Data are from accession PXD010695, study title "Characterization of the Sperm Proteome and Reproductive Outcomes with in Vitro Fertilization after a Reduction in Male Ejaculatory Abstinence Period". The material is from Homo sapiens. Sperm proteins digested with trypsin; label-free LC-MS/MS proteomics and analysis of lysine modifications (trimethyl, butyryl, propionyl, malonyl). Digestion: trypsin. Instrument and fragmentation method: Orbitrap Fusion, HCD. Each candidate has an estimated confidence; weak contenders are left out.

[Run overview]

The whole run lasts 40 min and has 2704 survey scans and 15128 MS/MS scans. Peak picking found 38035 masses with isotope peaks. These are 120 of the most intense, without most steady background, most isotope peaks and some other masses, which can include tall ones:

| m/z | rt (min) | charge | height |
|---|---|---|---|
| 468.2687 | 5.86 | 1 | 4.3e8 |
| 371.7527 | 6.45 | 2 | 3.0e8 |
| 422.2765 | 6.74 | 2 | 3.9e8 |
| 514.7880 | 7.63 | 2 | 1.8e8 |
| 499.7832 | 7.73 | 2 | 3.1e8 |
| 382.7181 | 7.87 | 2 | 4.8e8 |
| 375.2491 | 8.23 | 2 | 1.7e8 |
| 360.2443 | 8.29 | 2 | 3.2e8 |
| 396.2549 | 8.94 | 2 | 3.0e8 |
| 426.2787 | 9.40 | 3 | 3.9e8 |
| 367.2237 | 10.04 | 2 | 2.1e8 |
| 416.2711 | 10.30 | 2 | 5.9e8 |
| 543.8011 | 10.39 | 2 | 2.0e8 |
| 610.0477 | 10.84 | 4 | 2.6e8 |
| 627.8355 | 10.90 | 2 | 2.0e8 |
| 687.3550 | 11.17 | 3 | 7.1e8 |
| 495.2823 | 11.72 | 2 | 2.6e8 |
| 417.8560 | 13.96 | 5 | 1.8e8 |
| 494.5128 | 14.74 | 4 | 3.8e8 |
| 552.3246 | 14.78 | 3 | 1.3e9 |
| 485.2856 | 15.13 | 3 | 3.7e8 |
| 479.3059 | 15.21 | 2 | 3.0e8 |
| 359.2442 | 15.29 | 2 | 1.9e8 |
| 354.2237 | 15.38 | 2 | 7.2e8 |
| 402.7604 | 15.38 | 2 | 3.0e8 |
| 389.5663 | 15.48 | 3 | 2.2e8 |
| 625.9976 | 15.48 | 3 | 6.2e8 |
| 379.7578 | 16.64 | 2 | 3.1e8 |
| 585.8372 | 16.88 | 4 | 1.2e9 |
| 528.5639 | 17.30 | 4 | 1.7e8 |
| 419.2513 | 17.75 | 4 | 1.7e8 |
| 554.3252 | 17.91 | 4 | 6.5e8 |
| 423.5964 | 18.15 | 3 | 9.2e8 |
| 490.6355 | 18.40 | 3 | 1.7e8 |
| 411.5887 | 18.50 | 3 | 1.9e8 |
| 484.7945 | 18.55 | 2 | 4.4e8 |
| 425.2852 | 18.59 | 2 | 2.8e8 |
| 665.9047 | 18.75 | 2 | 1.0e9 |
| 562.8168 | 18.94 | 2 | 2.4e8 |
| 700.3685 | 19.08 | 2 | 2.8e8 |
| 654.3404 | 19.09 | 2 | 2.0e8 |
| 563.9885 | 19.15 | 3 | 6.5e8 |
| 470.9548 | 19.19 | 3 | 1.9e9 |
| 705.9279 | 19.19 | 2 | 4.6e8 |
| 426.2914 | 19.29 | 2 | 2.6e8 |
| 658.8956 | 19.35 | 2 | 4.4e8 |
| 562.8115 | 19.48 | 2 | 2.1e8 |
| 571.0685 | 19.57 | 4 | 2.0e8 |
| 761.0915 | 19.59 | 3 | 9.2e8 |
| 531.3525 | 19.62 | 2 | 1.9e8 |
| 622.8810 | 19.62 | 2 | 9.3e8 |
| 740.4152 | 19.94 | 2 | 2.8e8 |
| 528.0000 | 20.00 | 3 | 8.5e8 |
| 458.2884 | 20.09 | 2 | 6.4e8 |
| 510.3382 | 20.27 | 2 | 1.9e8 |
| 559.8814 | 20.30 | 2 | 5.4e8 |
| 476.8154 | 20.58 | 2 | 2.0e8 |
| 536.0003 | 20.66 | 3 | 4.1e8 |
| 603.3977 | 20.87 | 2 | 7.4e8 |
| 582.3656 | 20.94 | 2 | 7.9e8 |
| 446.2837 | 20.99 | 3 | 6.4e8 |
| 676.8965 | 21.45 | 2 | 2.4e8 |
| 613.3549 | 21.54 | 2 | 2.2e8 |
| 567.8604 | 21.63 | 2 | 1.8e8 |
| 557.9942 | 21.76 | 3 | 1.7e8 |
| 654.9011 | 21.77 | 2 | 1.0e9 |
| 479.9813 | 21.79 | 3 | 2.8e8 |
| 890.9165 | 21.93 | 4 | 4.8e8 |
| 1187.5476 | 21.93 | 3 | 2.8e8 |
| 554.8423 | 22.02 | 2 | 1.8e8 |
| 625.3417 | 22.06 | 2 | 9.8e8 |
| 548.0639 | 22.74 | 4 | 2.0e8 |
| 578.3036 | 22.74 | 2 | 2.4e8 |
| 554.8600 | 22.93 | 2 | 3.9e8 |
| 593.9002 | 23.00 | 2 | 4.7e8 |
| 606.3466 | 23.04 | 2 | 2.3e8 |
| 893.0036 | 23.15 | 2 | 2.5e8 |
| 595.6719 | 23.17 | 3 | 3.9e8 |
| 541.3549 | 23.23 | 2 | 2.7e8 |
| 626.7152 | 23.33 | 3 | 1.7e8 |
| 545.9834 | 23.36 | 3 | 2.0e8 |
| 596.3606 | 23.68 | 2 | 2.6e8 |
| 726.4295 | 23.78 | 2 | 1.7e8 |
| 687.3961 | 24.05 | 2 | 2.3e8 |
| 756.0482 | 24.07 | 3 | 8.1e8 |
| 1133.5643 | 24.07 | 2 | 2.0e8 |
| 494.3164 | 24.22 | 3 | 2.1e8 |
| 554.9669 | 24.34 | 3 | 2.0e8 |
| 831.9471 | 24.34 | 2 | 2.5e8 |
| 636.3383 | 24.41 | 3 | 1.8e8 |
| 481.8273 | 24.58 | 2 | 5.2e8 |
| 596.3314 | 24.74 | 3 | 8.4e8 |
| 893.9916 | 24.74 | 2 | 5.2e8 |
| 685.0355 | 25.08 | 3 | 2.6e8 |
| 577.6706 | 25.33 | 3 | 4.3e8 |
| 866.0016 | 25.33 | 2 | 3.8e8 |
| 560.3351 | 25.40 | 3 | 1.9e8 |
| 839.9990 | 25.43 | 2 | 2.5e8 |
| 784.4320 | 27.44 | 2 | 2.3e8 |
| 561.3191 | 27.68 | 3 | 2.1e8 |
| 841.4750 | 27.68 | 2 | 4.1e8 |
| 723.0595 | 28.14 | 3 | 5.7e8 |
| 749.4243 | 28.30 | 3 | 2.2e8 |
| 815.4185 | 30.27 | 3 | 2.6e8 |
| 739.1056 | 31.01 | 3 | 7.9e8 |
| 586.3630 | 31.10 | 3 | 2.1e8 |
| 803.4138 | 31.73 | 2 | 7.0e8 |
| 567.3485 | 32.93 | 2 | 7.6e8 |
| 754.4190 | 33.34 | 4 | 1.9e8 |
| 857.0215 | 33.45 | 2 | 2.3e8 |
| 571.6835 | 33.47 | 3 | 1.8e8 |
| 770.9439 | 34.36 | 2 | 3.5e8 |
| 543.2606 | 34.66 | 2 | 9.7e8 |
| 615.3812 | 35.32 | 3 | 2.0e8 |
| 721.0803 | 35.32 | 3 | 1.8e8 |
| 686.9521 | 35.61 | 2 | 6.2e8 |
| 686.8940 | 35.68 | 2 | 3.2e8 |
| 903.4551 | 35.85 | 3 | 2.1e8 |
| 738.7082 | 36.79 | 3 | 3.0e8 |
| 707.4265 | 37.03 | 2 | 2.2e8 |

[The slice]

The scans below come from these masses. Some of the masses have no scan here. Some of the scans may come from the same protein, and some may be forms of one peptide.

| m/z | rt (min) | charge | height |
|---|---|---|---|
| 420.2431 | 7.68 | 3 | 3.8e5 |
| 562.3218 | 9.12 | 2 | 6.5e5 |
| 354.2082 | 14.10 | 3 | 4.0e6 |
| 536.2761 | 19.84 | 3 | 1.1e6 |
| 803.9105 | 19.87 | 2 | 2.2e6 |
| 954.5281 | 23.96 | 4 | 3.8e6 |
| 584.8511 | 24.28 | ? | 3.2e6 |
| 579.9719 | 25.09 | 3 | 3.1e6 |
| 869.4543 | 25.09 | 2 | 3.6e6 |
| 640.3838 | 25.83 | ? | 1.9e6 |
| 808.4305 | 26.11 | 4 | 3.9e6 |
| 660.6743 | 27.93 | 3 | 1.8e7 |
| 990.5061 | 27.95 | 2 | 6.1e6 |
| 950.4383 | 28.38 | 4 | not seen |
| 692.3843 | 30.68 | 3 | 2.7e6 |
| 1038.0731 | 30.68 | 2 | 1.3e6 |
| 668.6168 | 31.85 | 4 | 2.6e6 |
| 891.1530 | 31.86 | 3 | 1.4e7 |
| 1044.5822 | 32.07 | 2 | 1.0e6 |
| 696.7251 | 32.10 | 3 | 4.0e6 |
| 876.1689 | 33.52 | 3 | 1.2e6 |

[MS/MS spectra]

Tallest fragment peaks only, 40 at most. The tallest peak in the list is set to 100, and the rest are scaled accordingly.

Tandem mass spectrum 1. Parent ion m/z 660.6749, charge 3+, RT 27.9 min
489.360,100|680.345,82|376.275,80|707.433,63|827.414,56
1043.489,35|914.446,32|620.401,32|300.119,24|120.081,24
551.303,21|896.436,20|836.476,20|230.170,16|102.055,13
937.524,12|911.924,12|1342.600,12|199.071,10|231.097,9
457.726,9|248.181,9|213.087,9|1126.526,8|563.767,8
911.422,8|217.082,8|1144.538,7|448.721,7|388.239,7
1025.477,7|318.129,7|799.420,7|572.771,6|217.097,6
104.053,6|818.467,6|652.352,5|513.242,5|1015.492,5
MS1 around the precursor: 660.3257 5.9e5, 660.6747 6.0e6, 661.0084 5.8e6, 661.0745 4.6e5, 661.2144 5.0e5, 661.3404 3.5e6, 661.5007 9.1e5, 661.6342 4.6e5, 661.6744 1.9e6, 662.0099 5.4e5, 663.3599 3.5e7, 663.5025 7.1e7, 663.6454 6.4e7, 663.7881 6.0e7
Top candidate: [+229.1629]-SAYEFSETESMLK[+229.1629], 99%
Protein: Leukotriene A-4 hydrolase (LTA4H, P09960)
Peak assignments: 102.055 -> E immonium, 104.053 -> M immonium, 120.081 -> F immonium, 199.071 -> internal-SE-H2O, 213.087 -> internal-ET-H2O, 217.082 -> internal-SE, 230.170 -> whole tag, 231.097 -> internal-ET, 300.119 -> internal-SET-H2O, 318.129 -> internal-SET, 376.275 -> y1, 388.239 -> b2, 489.360 -> y2, 551.303 -> b3, 620.401 -> y3, 652.352 -> a4, 680.345 -> b4, 707.433 -> y4, 799.420 -> a5, 818.467 -> y5-H2O, 827.414 -> b5, 836.476 -> y5, 896.436 -> b6-H2O, 914.446 -> b6, 937.524 -> y6, 1015.492 -> a7, 1025.477 -> b7-H2O, 1043.489 -> b7, 1126.526 -> b8-H2O, 1144.538 -> b8, 1342.600 -> b10-H2O

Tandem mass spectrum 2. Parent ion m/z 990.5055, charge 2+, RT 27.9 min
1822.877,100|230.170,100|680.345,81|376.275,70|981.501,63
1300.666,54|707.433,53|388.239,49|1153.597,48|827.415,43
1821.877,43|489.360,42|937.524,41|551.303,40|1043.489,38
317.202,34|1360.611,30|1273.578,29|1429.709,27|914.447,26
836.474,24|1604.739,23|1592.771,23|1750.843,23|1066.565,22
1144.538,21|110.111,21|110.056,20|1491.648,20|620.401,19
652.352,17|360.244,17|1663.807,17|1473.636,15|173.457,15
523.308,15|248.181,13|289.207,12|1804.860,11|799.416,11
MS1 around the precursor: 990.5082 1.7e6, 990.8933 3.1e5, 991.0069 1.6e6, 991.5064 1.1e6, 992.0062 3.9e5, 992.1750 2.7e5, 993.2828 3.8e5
The same neutral mass as scan 1, in a different charge state and at about the same time. Recurring here: that scan's b7, b8, y1, y2, y3, y4, y5 and y6.
Top candidate: [+229.1629]-SAYEFSETESMLK[+229.1629], 99%
Protein: Leukotriene A-4 hydrolase (LTA4H, P09960)
Peak assignments: 230.170 -> whole tag, 289.207 -> a1, 317.202 -> b1, 360.244 -> a2, 376.275 -> y1, 388.239 -> b2, 489.360 -> y2, 523.308 -> a3, 551.303 -> b3, 620.401 -> y3, 652.352 -> a4, 680.345 -> b4, 707.433 -> y4, 799.416 -> a5, 827.415 -> b5, 836.474 -> y5, 914.447 -> b6, 937.524 -> y6, 981.501 -> precursor-H2O++, 1043.489 -> b7, 1066.565 -> y7, 1144.538 -> b8, 1153.597 -> y8, 1273.578 -> b9, 1300.666 -> y9, 1360.611 -> b10, 1429.709 -> y10, 1473.636 -> b11-H2O, 1491.648 -> b11, 1592.771 -> y11, 1604.739 -> b12, 1663.807 -> y12

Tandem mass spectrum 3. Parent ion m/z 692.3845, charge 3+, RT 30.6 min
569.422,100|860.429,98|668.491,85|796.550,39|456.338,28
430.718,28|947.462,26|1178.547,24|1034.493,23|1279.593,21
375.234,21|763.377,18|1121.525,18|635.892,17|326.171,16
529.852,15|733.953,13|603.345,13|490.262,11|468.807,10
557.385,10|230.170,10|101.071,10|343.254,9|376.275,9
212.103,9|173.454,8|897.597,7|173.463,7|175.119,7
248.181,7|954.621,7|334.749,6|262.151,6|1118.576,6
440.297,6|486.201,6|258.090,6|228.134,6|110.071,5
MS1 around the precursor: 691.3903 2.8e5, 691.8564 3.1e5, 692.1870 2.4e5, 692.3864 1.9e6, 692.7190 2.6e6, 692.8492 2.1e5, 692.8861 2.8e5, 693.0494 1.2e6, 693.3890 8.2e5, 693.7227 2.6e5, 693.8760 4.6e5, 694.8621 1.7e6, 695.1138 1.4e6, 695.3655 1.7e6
Top candidate: [+229.1629]-LLLVQTGSSSPC[+57.0215]LDLSR, 99%
Protein: 4'-phosphopantetheine phosphatase (PANK4, Q9NVE7)
Peak assignments: 101.071 -> Q immonium, 175.119 -> y1, 228.134 -> internal-VQ, 230.170 -> whole tag, 258.090 -> internal-PC[+57.0215], 262.151 -> y2, 343.254 -> b1, 375.234 -> y3, 430.718 -> y7++, 456.338 -> b2, 486.201 -> internal-PC[+57.0215]LD, 490.262 -> y4, 569.422 -> b3, 603.345 -> y5, 668.491 -> b4, 763.377 -> y6, 796.550 -> b5, 860.429 -> y7, 897.597 -> b6, 947.462 -> y8, 954.621 -> b7, 1034.493 -> y9, 1121.525 -> y10, 1178.547 -> y11, 1279.593 -> y12

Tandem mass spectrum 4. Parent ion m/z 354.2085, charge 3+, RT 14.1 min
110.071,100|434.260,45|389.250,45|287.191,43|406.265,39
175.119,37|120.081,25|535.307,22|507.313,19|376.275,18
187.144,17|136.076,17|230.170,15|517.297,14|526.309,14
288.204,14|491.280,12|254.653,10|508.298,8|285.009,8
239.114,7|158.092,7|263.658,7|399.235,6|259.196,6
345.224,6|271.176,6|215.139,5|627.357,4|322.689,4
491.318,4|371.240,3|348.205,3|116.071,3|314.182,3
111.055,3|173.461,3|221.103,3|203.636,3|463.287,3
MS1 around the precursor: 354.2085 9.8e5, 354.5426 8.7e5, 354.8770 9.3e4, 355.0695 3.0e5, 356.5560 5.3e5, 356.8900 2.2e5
Top candidate: [+229.1629]-GFTHTLR, 99%
Protein: WD repeat-containing protein 91 (WDR91, A4D1P6)
Peak assignments: 110.071 -> H immonium, 120.081 -> F immonium, 158.092 -> y1-NH3, 175.119 -> y1, 187.144 -> internal-TL-CO, 215.139 -> internal-TL, 221.103 -> internal-TH-H2O, 230.170 -> whole tag, 239.114 -> internal-TH, 254.653 -> y4-H2O++, 259.196 -> a1, 263.658 -> y4++, 271.176 -> y2-NH3, 287.191 -> b1, 288.204 -> y2, 314.182 -> y5++, 348.205 -> precursor-H2O+++, 371.240 -> y3-H2O, 389.250 -> y3, 406.265 -> a2, 434.260 -> b2, 507.313 -> a3, 508.298 -> y4-H2O, 517.297 -> b3-H2O, 526.309 -> y4, 535.307 -> b3, 627.357 -> y5

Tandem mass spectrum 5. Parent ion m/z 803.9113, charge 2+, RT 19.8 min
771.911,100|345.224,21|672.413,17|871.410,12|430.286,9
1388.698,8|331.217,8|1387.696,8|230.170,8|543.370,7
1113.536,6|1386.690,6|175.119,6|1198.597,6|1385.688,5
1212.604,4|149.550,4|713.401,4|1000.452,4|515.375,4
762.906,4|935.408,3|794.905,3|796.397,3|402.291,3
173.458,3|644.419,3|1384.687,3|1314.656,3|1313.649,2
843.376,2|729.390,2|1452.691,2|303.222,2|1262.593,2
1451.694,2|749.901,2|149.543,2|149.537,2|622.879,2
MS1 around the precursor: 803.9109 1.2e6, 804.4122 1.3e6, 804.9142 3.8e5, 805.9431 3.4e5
Top candidate: [+229.1629]-TVIEPM[+15.9949]AC[+57.0215]DGLR, 99%
Protein: Plasma membrane calcium-transporting ATPase 4 (ATP2B4, P23634)
Peak assignments: 175.119 -> y1, 230.170 -> whole tag, 303.222 -> a1, 331.217 -> b1, 345.224 -> y3, 402.291 -> a2, 430.286 -> b2, 515.375 -> a3, 543.370 -> b3, 644.419 -> a4, 672.413 -> b4, 771.911 -> precursor-CH4SO++, 794.905 -> precursor-H2O++, 871.410 -> y8-CH4SO, 935.408 -> y8, 1000.452 -> y9-CH4SO, 1113.536 -> y10-CH4SO, 1198.597 -> b9-CH4SO, 1212.604 -> y11-CH4SO, 1262.593 -> b9

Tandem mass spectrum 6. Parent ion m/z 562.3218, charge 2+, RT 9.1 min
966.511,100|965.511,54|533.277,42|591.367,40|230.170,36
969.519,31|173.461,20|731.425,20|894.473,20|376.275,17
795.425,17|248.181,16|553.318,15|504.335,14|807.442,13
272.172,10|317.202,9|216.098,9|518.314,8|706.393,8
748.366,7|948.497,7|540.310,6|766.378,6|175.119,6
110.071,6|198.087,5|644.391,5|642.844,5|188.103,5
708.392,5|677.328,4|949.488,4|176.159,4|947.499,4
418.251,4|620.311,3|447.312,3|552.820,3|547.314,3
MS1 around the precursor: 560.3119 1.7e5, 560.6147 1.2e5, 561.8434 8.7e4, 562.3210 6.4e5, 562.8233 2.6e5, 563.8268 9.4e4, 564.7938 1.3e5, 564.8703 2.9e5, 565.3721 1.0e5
Top candidate: [+229.1629]-STDSGAK[+229.1629], 99%
Protein: Zinc finger ZZ-type and EF-hand domain-containing protein 1 (ZZEF1, O43149)
Peak assignments: 198.087 -> internal-SGA-H2O, 216.098 -> internal-SGA, 230.170 -> whole tag, 317.202 -> b1, 376.275 -> y1, 418.251 -> b2, 447.312 -> y2, 504.335 -> y3, 533.277 -> b3, 553.318 -> precursor-H2O++, 591.367 -> y4, 620.311 -> b4, 677.328 -> b5, 706.393 -> y5, 748.366 -> b6, 807.442 -> y6

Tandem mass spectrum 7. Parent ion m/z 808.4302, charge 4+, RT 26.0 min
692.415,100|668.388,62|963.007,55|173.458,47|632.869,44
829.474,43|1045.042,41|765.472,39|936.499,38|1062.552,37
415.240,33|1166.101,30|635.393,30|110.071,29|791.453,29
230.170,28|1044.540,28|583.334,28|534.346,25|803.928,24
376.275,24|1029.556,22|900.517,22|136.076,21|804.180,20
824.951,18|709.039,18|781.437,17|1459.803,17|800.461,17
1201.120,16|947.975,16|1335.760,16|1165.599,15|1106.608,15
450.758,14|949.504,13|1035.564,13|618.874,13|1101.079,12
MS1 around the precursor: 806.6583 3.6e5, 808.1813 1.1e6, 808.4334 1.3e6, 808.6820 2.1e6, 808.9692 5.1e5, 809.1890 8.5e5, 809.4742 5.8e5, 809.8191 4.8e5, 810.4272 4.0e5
Top candidate: no confident match

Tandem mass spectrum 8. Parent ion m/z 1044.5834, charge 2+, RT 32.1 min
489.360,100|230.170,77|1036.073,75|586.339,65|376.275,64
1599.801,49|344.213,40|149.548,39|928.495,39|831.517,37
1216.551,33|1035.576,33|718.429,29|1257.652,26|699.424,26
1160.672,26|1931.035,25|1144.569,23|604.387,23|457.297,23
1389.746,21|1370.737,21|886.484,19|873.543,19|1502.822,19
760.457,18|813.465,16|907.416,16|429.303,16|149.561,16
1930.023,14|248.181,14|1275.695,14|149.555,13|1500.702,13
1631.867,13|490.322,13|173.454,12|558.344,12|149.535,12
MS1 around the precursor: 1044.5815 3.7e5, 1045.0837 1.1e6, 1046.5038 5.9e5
Top candidate: [+229.1629]-NLELNDDTILNDIK[+229.1629], 99%
Protein: Tetratricopeptide repeat protein 27 (TTC27, Q6P3X3)
Peak assignments: 230.170 -> whole tag, 344.213 -> b1, 376.275 -> y1, 429.303 -> a2, 457.297 -> b2, 489.360 -> y2, 558.344 -> a3, 586.339 -> b3, 604.387 -> y3, 699.424 -> b4, 718.429 -> y4, 813.465 -> b5, 831.517 -> y5, 928.495 -> b6, 1035.576 -> precursor-H2O++, 1036.073 -> precursor-NH3++, 1144.569 -> b8, 1160.672 -> y8, 1257.652 -> b9, 1275.695 -> y9, 1370.737 -> b10, 1389.746 -> y10, 1502.822 -> y11, 1599.801 -> b12, 1631.867 -> y12

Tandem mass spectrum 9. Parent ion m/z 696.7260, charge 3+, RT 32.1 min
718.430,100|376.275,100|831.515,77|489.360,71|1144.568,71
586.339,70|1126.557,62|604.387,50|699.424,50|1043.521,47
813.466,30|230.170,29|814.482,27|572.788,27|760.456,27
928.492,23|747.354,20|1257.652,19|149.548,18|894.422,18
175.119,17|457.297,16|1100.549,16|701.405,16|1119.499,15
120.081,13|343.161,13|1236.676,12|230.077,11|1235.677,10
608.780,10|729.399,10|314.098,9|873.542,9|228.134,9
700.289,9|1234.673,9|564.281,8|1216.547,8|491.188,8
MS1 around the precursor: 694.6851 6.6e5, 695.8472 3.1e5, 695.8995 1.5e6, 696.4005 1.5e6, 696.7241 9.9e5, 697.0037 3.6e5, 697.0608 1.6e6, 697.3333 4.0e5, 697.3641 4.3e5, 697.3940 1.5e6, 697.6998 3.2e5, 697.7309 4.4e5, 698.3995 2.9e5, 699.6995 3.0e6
Same neutral mass as scan 8, in a different charge state and at about the same time. The peaks in common include that scan's b6, b8, b9, y1, y2, y3, y4 and y5.
Top candidate: [+229.1629]-NLELNDDTILNDIK[+229.1629], 99%
Protein: Tetratricopeptide repeat protein 27 (TTC27, Q6P3X3)
Peak assignments: 228.134 -> internal-LN, 230.077 -> internal-ND, 230.170 -> whole tag, 343.161 -> internal-LND, 376.275 -> y1, 457.297 -> b2, 489.360 -> y2, 586.339 -> b3, 604.387 -> y3, 699.424 -> b4, 701.405 -> y4-NH3, 718.430 -> y4, 813.466 -> b5, 814.482 -> y5-NH3, 831.515 -> y5, 928.492 -> b6, 1043.521 -> b7, 1126.557 -> b8-H2O, 1144.568 -> b8, 1257.652 -> b9

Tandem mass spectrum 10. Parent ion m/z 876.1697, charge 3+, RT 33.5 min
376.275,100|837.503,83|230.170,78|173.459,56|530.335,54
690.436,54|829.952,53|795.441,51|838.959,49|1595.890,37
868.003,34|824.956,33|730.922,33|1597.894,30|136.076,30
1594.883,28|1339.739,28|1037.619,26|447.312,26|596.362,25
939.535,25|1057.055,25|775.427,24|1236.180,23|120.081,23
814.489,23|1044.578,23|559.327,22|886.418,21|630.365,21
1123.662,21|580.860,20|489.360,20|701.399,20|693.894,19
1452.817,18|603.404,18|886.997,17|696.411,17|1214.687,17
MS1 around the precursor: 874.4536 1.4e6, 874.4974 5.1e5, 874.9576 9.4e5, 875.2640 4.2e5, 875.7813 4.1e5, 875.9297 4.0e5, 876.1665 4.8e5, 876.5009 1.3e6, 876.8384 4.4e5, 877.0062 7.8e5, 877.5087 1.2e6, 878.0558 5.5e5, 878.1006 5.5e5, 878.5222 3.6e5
Top candidate: [+229.1629]-K[+229.1629]LMLDTWNESIFSNIK[+229.1629], 99%
Protein: Cullin-5 (CUL5, Q93034)
Peak assignments: 120.081 -> F immonium, 230.170 -> whole tag, 376.275 -> y1, 489.360 -> y2, 530.335 -> b5++, 580.860 -> b6++, 603.404 -> y3, 690.436 -> y4, 730.922 -> b8++, 795.441 -> b9++, 829.952 -> b10-H2O++, 837.503 -> y5, 838.959 -> b10++, 1037.619 -> y7
Likely co-fragmented peptide: [+229.1629]-ALSEALTELGYK[+229.1629] (2+, m/z 877.01): 596.362 -> y3, 630.365 -> b4, 701.399 -> b5, 814.489 -> b6, 939.535 -> y6, 1044.578 -> b8, 1123.662 -> y8, 1214.687 -> b10, 1339.739 -> y10, 1452.817 -> y11

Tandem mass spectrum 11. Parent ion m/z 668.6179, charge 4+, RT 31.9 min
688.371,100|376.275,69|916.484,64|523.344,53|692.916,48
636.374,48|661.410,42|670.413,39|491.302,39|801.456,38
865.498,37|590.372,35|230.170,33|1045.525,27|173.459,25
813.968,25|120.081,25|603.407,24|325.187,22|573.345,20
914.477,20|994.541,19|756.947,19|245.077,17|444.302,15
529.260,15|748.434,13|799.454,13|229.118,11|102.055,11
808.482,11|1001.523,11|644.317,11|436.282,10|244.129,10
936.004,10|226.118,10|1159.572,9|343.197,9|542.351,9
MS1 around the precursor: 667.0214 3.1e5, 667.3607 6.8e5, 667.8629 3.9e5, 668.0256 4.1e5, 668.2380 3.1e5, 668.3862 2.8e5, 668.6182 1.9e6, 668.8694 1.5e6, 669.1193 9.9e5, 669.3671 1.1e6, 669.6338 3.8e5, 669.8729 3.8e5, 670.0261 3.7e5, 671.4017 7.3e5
Top candidate: [+229.1629]-TIEDLDENQLK[+229.1629]DEFFK[+229.1629], 99%
Protein: Damage-control phosphatase ARMT1 (ARMT1, Q9H993)
Peak assignments: 102.055 -> E immonium, 120.081 -> F immonium, 229.118 -> internal-DL, 230.170 -> whole tag, 245.077 -> internal-ED, 376.275 -> y1, 444.302 -> b2, 523.344 -> y2, 573.345 -> b3, 636.374 -> y6++, 670.413 -> y3, 688.371 -> b4, 692.916 -> y7++, 748.434 -> y8-NH3++, 756.947 -> y8++, 799.454 -> y4, 801.456 -> b5, 813.968 -> y9++, 914.477 -> y5, 916.484 -> b6, 936.004 -> y11++, 1001.523 -> b13++, 1045.525 -> b7, 1159.572 -> b8

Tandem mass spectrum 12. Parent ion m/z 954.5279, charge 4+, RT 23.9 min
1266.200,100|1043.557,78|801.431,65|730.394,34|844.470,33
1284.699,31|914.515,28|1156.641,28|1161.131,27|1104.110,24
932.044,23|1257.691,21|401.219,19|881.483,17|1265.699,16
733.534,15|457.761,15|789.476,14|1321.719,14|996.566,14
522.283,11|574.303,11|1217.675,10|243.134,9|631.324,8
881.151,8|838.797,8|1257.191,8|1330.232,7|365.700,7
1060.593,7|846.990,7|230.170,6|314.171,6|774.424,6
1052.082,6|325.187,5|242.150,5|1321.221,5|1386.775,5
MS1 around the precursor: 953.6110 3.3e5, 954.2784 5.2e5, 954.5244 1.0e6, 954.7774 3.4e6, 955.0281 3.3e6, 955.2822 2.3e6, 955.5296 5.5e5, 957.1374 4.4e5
Top candidate: [+229.1629]-TQDGVALEIQPLNSQEGIDNEEK[+229.1629]DK[+229.1629]K[+229.1629], 99%
Protein: Plasma membrane calcium-transporting ATPase 4 (ATP2B4, P23634)
Peak assignments: 230.170 -> whole tag, 242.150 -> internal-IQ, 243.134 -> internal-LE, 314.171 -> internal-ALE, 325.187 -> internal-PLN, 574.303 -> b3, 631.324 -> b4, 730.394 -> b5, 733.534 -> y2, 774.424 -> y14+++, 789.476 -> y7++, 801.431 -> b6, 844.470 -> y16+++, 846.990 -> y8++, 914.515 -> b7, 932.044 -> y10++, 996.566 -> y11++, 1043.557 -> b8, 1052.082 -> y12-NH3++, 1060.593 -> y12++, 1104.110 -> y13++, 1156.641 -> b9, 1161.131 -> y14++, 1217.675 -> y15++, 1257.191 -> y16-H2O++, 1257.691 -> y16-NH3++, 1266.200 -> y16++, 1284.699 -> b10, 1321.221 -> y17-H2O++, 1321.719 -> y17-NH3++, 1330.232 -> y17++, 1386.775 -> y18++

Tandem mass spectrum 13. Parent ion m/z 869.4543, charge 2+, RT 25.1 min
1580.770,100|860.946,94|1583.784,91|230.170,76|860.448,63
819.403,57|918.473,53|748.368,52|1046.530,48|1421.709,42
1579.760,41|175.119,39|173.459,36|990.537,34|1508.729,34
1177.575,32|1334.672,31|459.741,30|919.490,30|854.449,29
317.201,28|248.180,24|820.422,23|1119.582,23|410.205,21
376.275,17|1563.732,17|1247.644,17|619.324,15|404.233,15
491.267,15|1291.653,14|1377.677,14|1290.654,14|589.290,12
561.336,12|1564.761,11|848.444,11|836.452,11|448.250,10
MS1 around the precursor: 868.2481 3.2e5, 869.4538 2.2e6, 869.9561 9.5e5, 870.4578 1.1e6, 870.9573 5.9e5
Top candidate: [+229.1629]-SSSQEAVQMLSSVR, 99%
Protein: Tetratricopeptide repeat protein 27 (TTC27, Q6P3X3)
Peak assignments: 175.119 -> y1, 230.170 -> whole tag, 317.201 -> b1, 404.233 -> b2, 448.250 -> y4, 491.267 -> b3, 561.336 -> y5, 619.324 -> b4, 748.368 -> b5, 819.403 -> b6, 860.448 -> precursor-H2O++, 860.946 -> precursor-NH3++, 918.473 -> b7, 919.490 -> y8, 990.537 -> y9, 1046.530 -> b8, 1119.582 -> y10, 1177.575 -> b9, 1247.644 -> y11, 1290.654 -> b10, 1291.653 -> b10 isotope, 1334.672 -> y12, 1377.677 -> b11, 1421.709 -> y13

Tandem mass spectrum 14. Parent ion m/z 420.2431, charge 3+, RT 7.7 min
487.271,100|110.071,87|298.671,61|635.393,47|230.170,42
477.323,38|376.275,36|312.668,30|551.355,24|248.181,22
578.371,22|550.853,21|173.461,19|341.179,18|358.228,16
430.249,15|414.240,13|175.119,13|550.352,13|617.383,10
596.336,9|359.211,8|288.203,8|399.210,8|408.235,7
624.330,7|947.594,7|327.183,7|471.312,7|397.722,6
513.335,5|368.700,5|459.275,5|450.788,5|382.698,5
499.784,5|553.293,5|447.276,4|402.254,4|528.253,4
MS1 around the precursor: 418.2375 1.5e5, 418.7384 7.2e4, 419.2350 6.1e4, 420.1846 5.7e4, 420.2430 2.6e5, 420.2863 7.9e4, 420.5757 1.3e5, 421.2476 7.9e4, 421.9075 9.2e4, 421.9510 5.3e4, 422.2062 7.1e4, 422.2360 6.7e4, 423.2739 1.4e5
Top candidate: [+229.1629]-EAGHGTTK[+229.1629], 99%
Protein: Plasma membrane calcium-transporting ATPase 4 (ATP2B4, P23634)
Peak assignments: 110.071 -> H immonium, 230.170 -> whole tag, 312.668 -> b4++, 341.179 -> b5++, 359.211 -> b1, 376.275 -> y1, 382.698 -> b6-H2O++, 402.254 -> a2, 414.240 -> precursor-H2O+++, 430.249 -> b2, 459.275 -> a3, 477.323 -> y2, 487.271 -> b3, 578.371 -> y3, 596.336 -> a4, 617.383 -> y4-H2O, 624.330 -> b4, 635.393 -> y4

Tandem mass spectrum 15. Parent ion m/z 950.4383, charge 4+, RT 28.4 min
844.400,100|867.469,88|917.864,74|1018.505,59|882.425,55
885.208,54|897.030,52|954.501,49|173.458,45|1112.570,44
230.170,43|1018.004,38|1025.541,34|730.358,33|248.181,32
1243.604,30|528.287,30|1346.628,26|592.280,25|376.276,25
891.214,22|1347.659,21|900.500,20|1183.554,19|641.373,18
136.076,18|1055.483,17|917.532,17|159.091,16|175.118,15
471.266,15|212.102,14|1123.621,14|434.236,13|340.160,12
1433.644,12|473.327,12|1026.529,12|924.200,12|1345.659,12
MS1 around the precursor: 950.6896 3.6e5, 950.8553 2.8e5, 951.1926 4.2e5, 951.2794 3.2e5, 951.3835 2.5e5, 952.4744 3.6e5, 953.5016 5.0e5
Top candidate: [+229.1629]-GAEQDNPNQYSWGENYAGSSGLMSASPELGPAQR isolated at M+1, 85%; [+229.1629]-GAEQDNPNQYSWGEN[+0.9840]YAGSSGLMSASPELGPAQR, 5%
Protein: 4'-phosphopantetheine phosphatase (PANK4, Q9NVE7)
Peak assignments for the leading candidate: 136.076 -> Y immonium, 159.091 -> W immonium, 175.118 -> y1, 212.102 -> internal-NP, 230.170 -> whole tag, 340.160 -> internal-PNQ, 434.236 -> y8++, 471.266 -> y4, 528.287 -> y5, 641.373 -> y6, 730.358 -> b5, 844.400 -> b6, 867.469 -> y8, 954.501 -> y9, 1025.541 -> y10, 1055.483 -> b8, 1112.570 -> y11, 1183.554 -> b9, 1243.604 -> y12, 1346.628 -> b10, 1433.644 -> b11

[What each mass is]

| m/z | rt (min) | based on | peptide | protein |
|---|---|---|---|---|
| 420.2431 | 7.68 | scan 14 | [+229.1629]-EAGHGTTK[+229.1629] | ATP2B4 |
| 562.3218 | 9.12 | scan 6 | [+229.1629]-STDSGAK[+229.1629] | ZZEF1 |
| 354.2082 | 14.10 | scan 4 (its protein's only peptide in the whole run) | [+229.1629]-GFTHTLR | WDR91 (rests on one peptide) |
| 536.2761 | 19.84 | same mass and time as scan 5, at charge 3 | [+229.1629]-TVIEPM[+15.9949]AC[+57.0215]DGLR | ATP2B4 |
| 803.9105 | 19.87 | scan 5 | [+229.1629]-TVIEPM[+15.9949]AC[+57.0215]DGLR | ATP2B4 |
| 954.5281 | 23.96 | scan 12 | [+229.1629]-TQDGVALEIQPLNSQEGIDNEEK[+229.1629]DK[+229.1629]K[+229.1629] | ATP2B4 |
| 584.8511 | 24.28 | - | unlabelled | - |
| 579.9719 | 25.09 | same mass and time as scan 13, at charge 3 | [+229.1629]-SSSQEAVQMLSSVR | TTC27 |
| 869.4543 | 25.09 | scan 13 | [+229.1629]-SSSQEAVQMLSSVR | TTC27 |
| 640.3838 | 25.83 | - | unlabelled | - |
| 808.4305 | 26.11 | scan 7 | unlabelled | - |
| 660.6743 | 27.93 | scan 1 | [+229.1629]-SAYEFSETESMLK[+229.1629] | LTA4H |
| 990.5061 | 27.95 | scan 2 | [+229.1629]-SAYEFSETESMLK[+229.1629] | LTA4H |
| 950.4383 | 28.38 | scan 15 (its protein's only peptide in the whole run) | [+229.1629]-GAEQDNPNQYSWGENYAGSSGLMSASPELGPAQR isolated at M+1 | PANK4 (rests on one peptide) |
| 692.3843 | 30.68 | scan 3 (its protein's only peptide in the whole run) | [+229.1629]-LLLVQTGSSSPC[+57.0215]LDLSR | PANK4 (rests on one peptide) |
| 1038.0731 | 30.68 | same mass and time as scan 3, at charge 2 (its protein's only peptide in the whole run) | [+229.1629]-LLLVQTGSSSPC[+57.0215]LDLSR | PANK4 (rests on one peptide) |
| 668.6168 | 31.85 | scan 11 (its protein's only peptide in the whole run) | [+229.1629]-TIEDLDENQLK[+229.1629]DEFFK[+229.1629] | ARMT1 (rests on one peptide) |
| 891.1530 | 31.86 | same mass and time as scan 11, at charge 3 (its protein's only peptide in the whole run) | [+229.1629]-TIEDLDENQLK[+229.1629]DEFFK[+229.1629] | ARMT1 (rests on one peptide) |
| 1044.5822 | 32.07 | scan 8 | [+229.1629]-NLELNDDTILNDIK[+229.1629] | TTC27 |
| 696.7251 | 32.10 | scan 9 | [+229.1629]-NLELNDDTILNDIK[+229.1629] | TTC27 |
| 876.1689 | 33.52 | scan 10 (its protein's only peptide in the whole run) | [+229.1629]-K[+229.1629]LMLDTWNESIFSNIK[+229.1629] | CUL5 (rests on one peptide) |

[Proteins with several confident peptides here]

- Scans 3 and 15: 2 peptides of 4'-phosphopantetheine phosphatase (PANK4, Q9NVE7). These scans cover residues 368-401 and 688-704 of its 773 residues.
- Scans 5, 12 and 14: 3 peptides of Plasma membrane calcium-transporting ATPase 4 (ATP2B4, P23634). These scans cover residues 315-340, 625-636 and 1059-1066 of its 1241 residues.
- Scans 8, 9 and 13: 2 peptides of Tetratricopeptide repeat protein 27 (TTC27, Q6P3X3). These scans cover residues 314-327 and 779-792 of its 843 residues.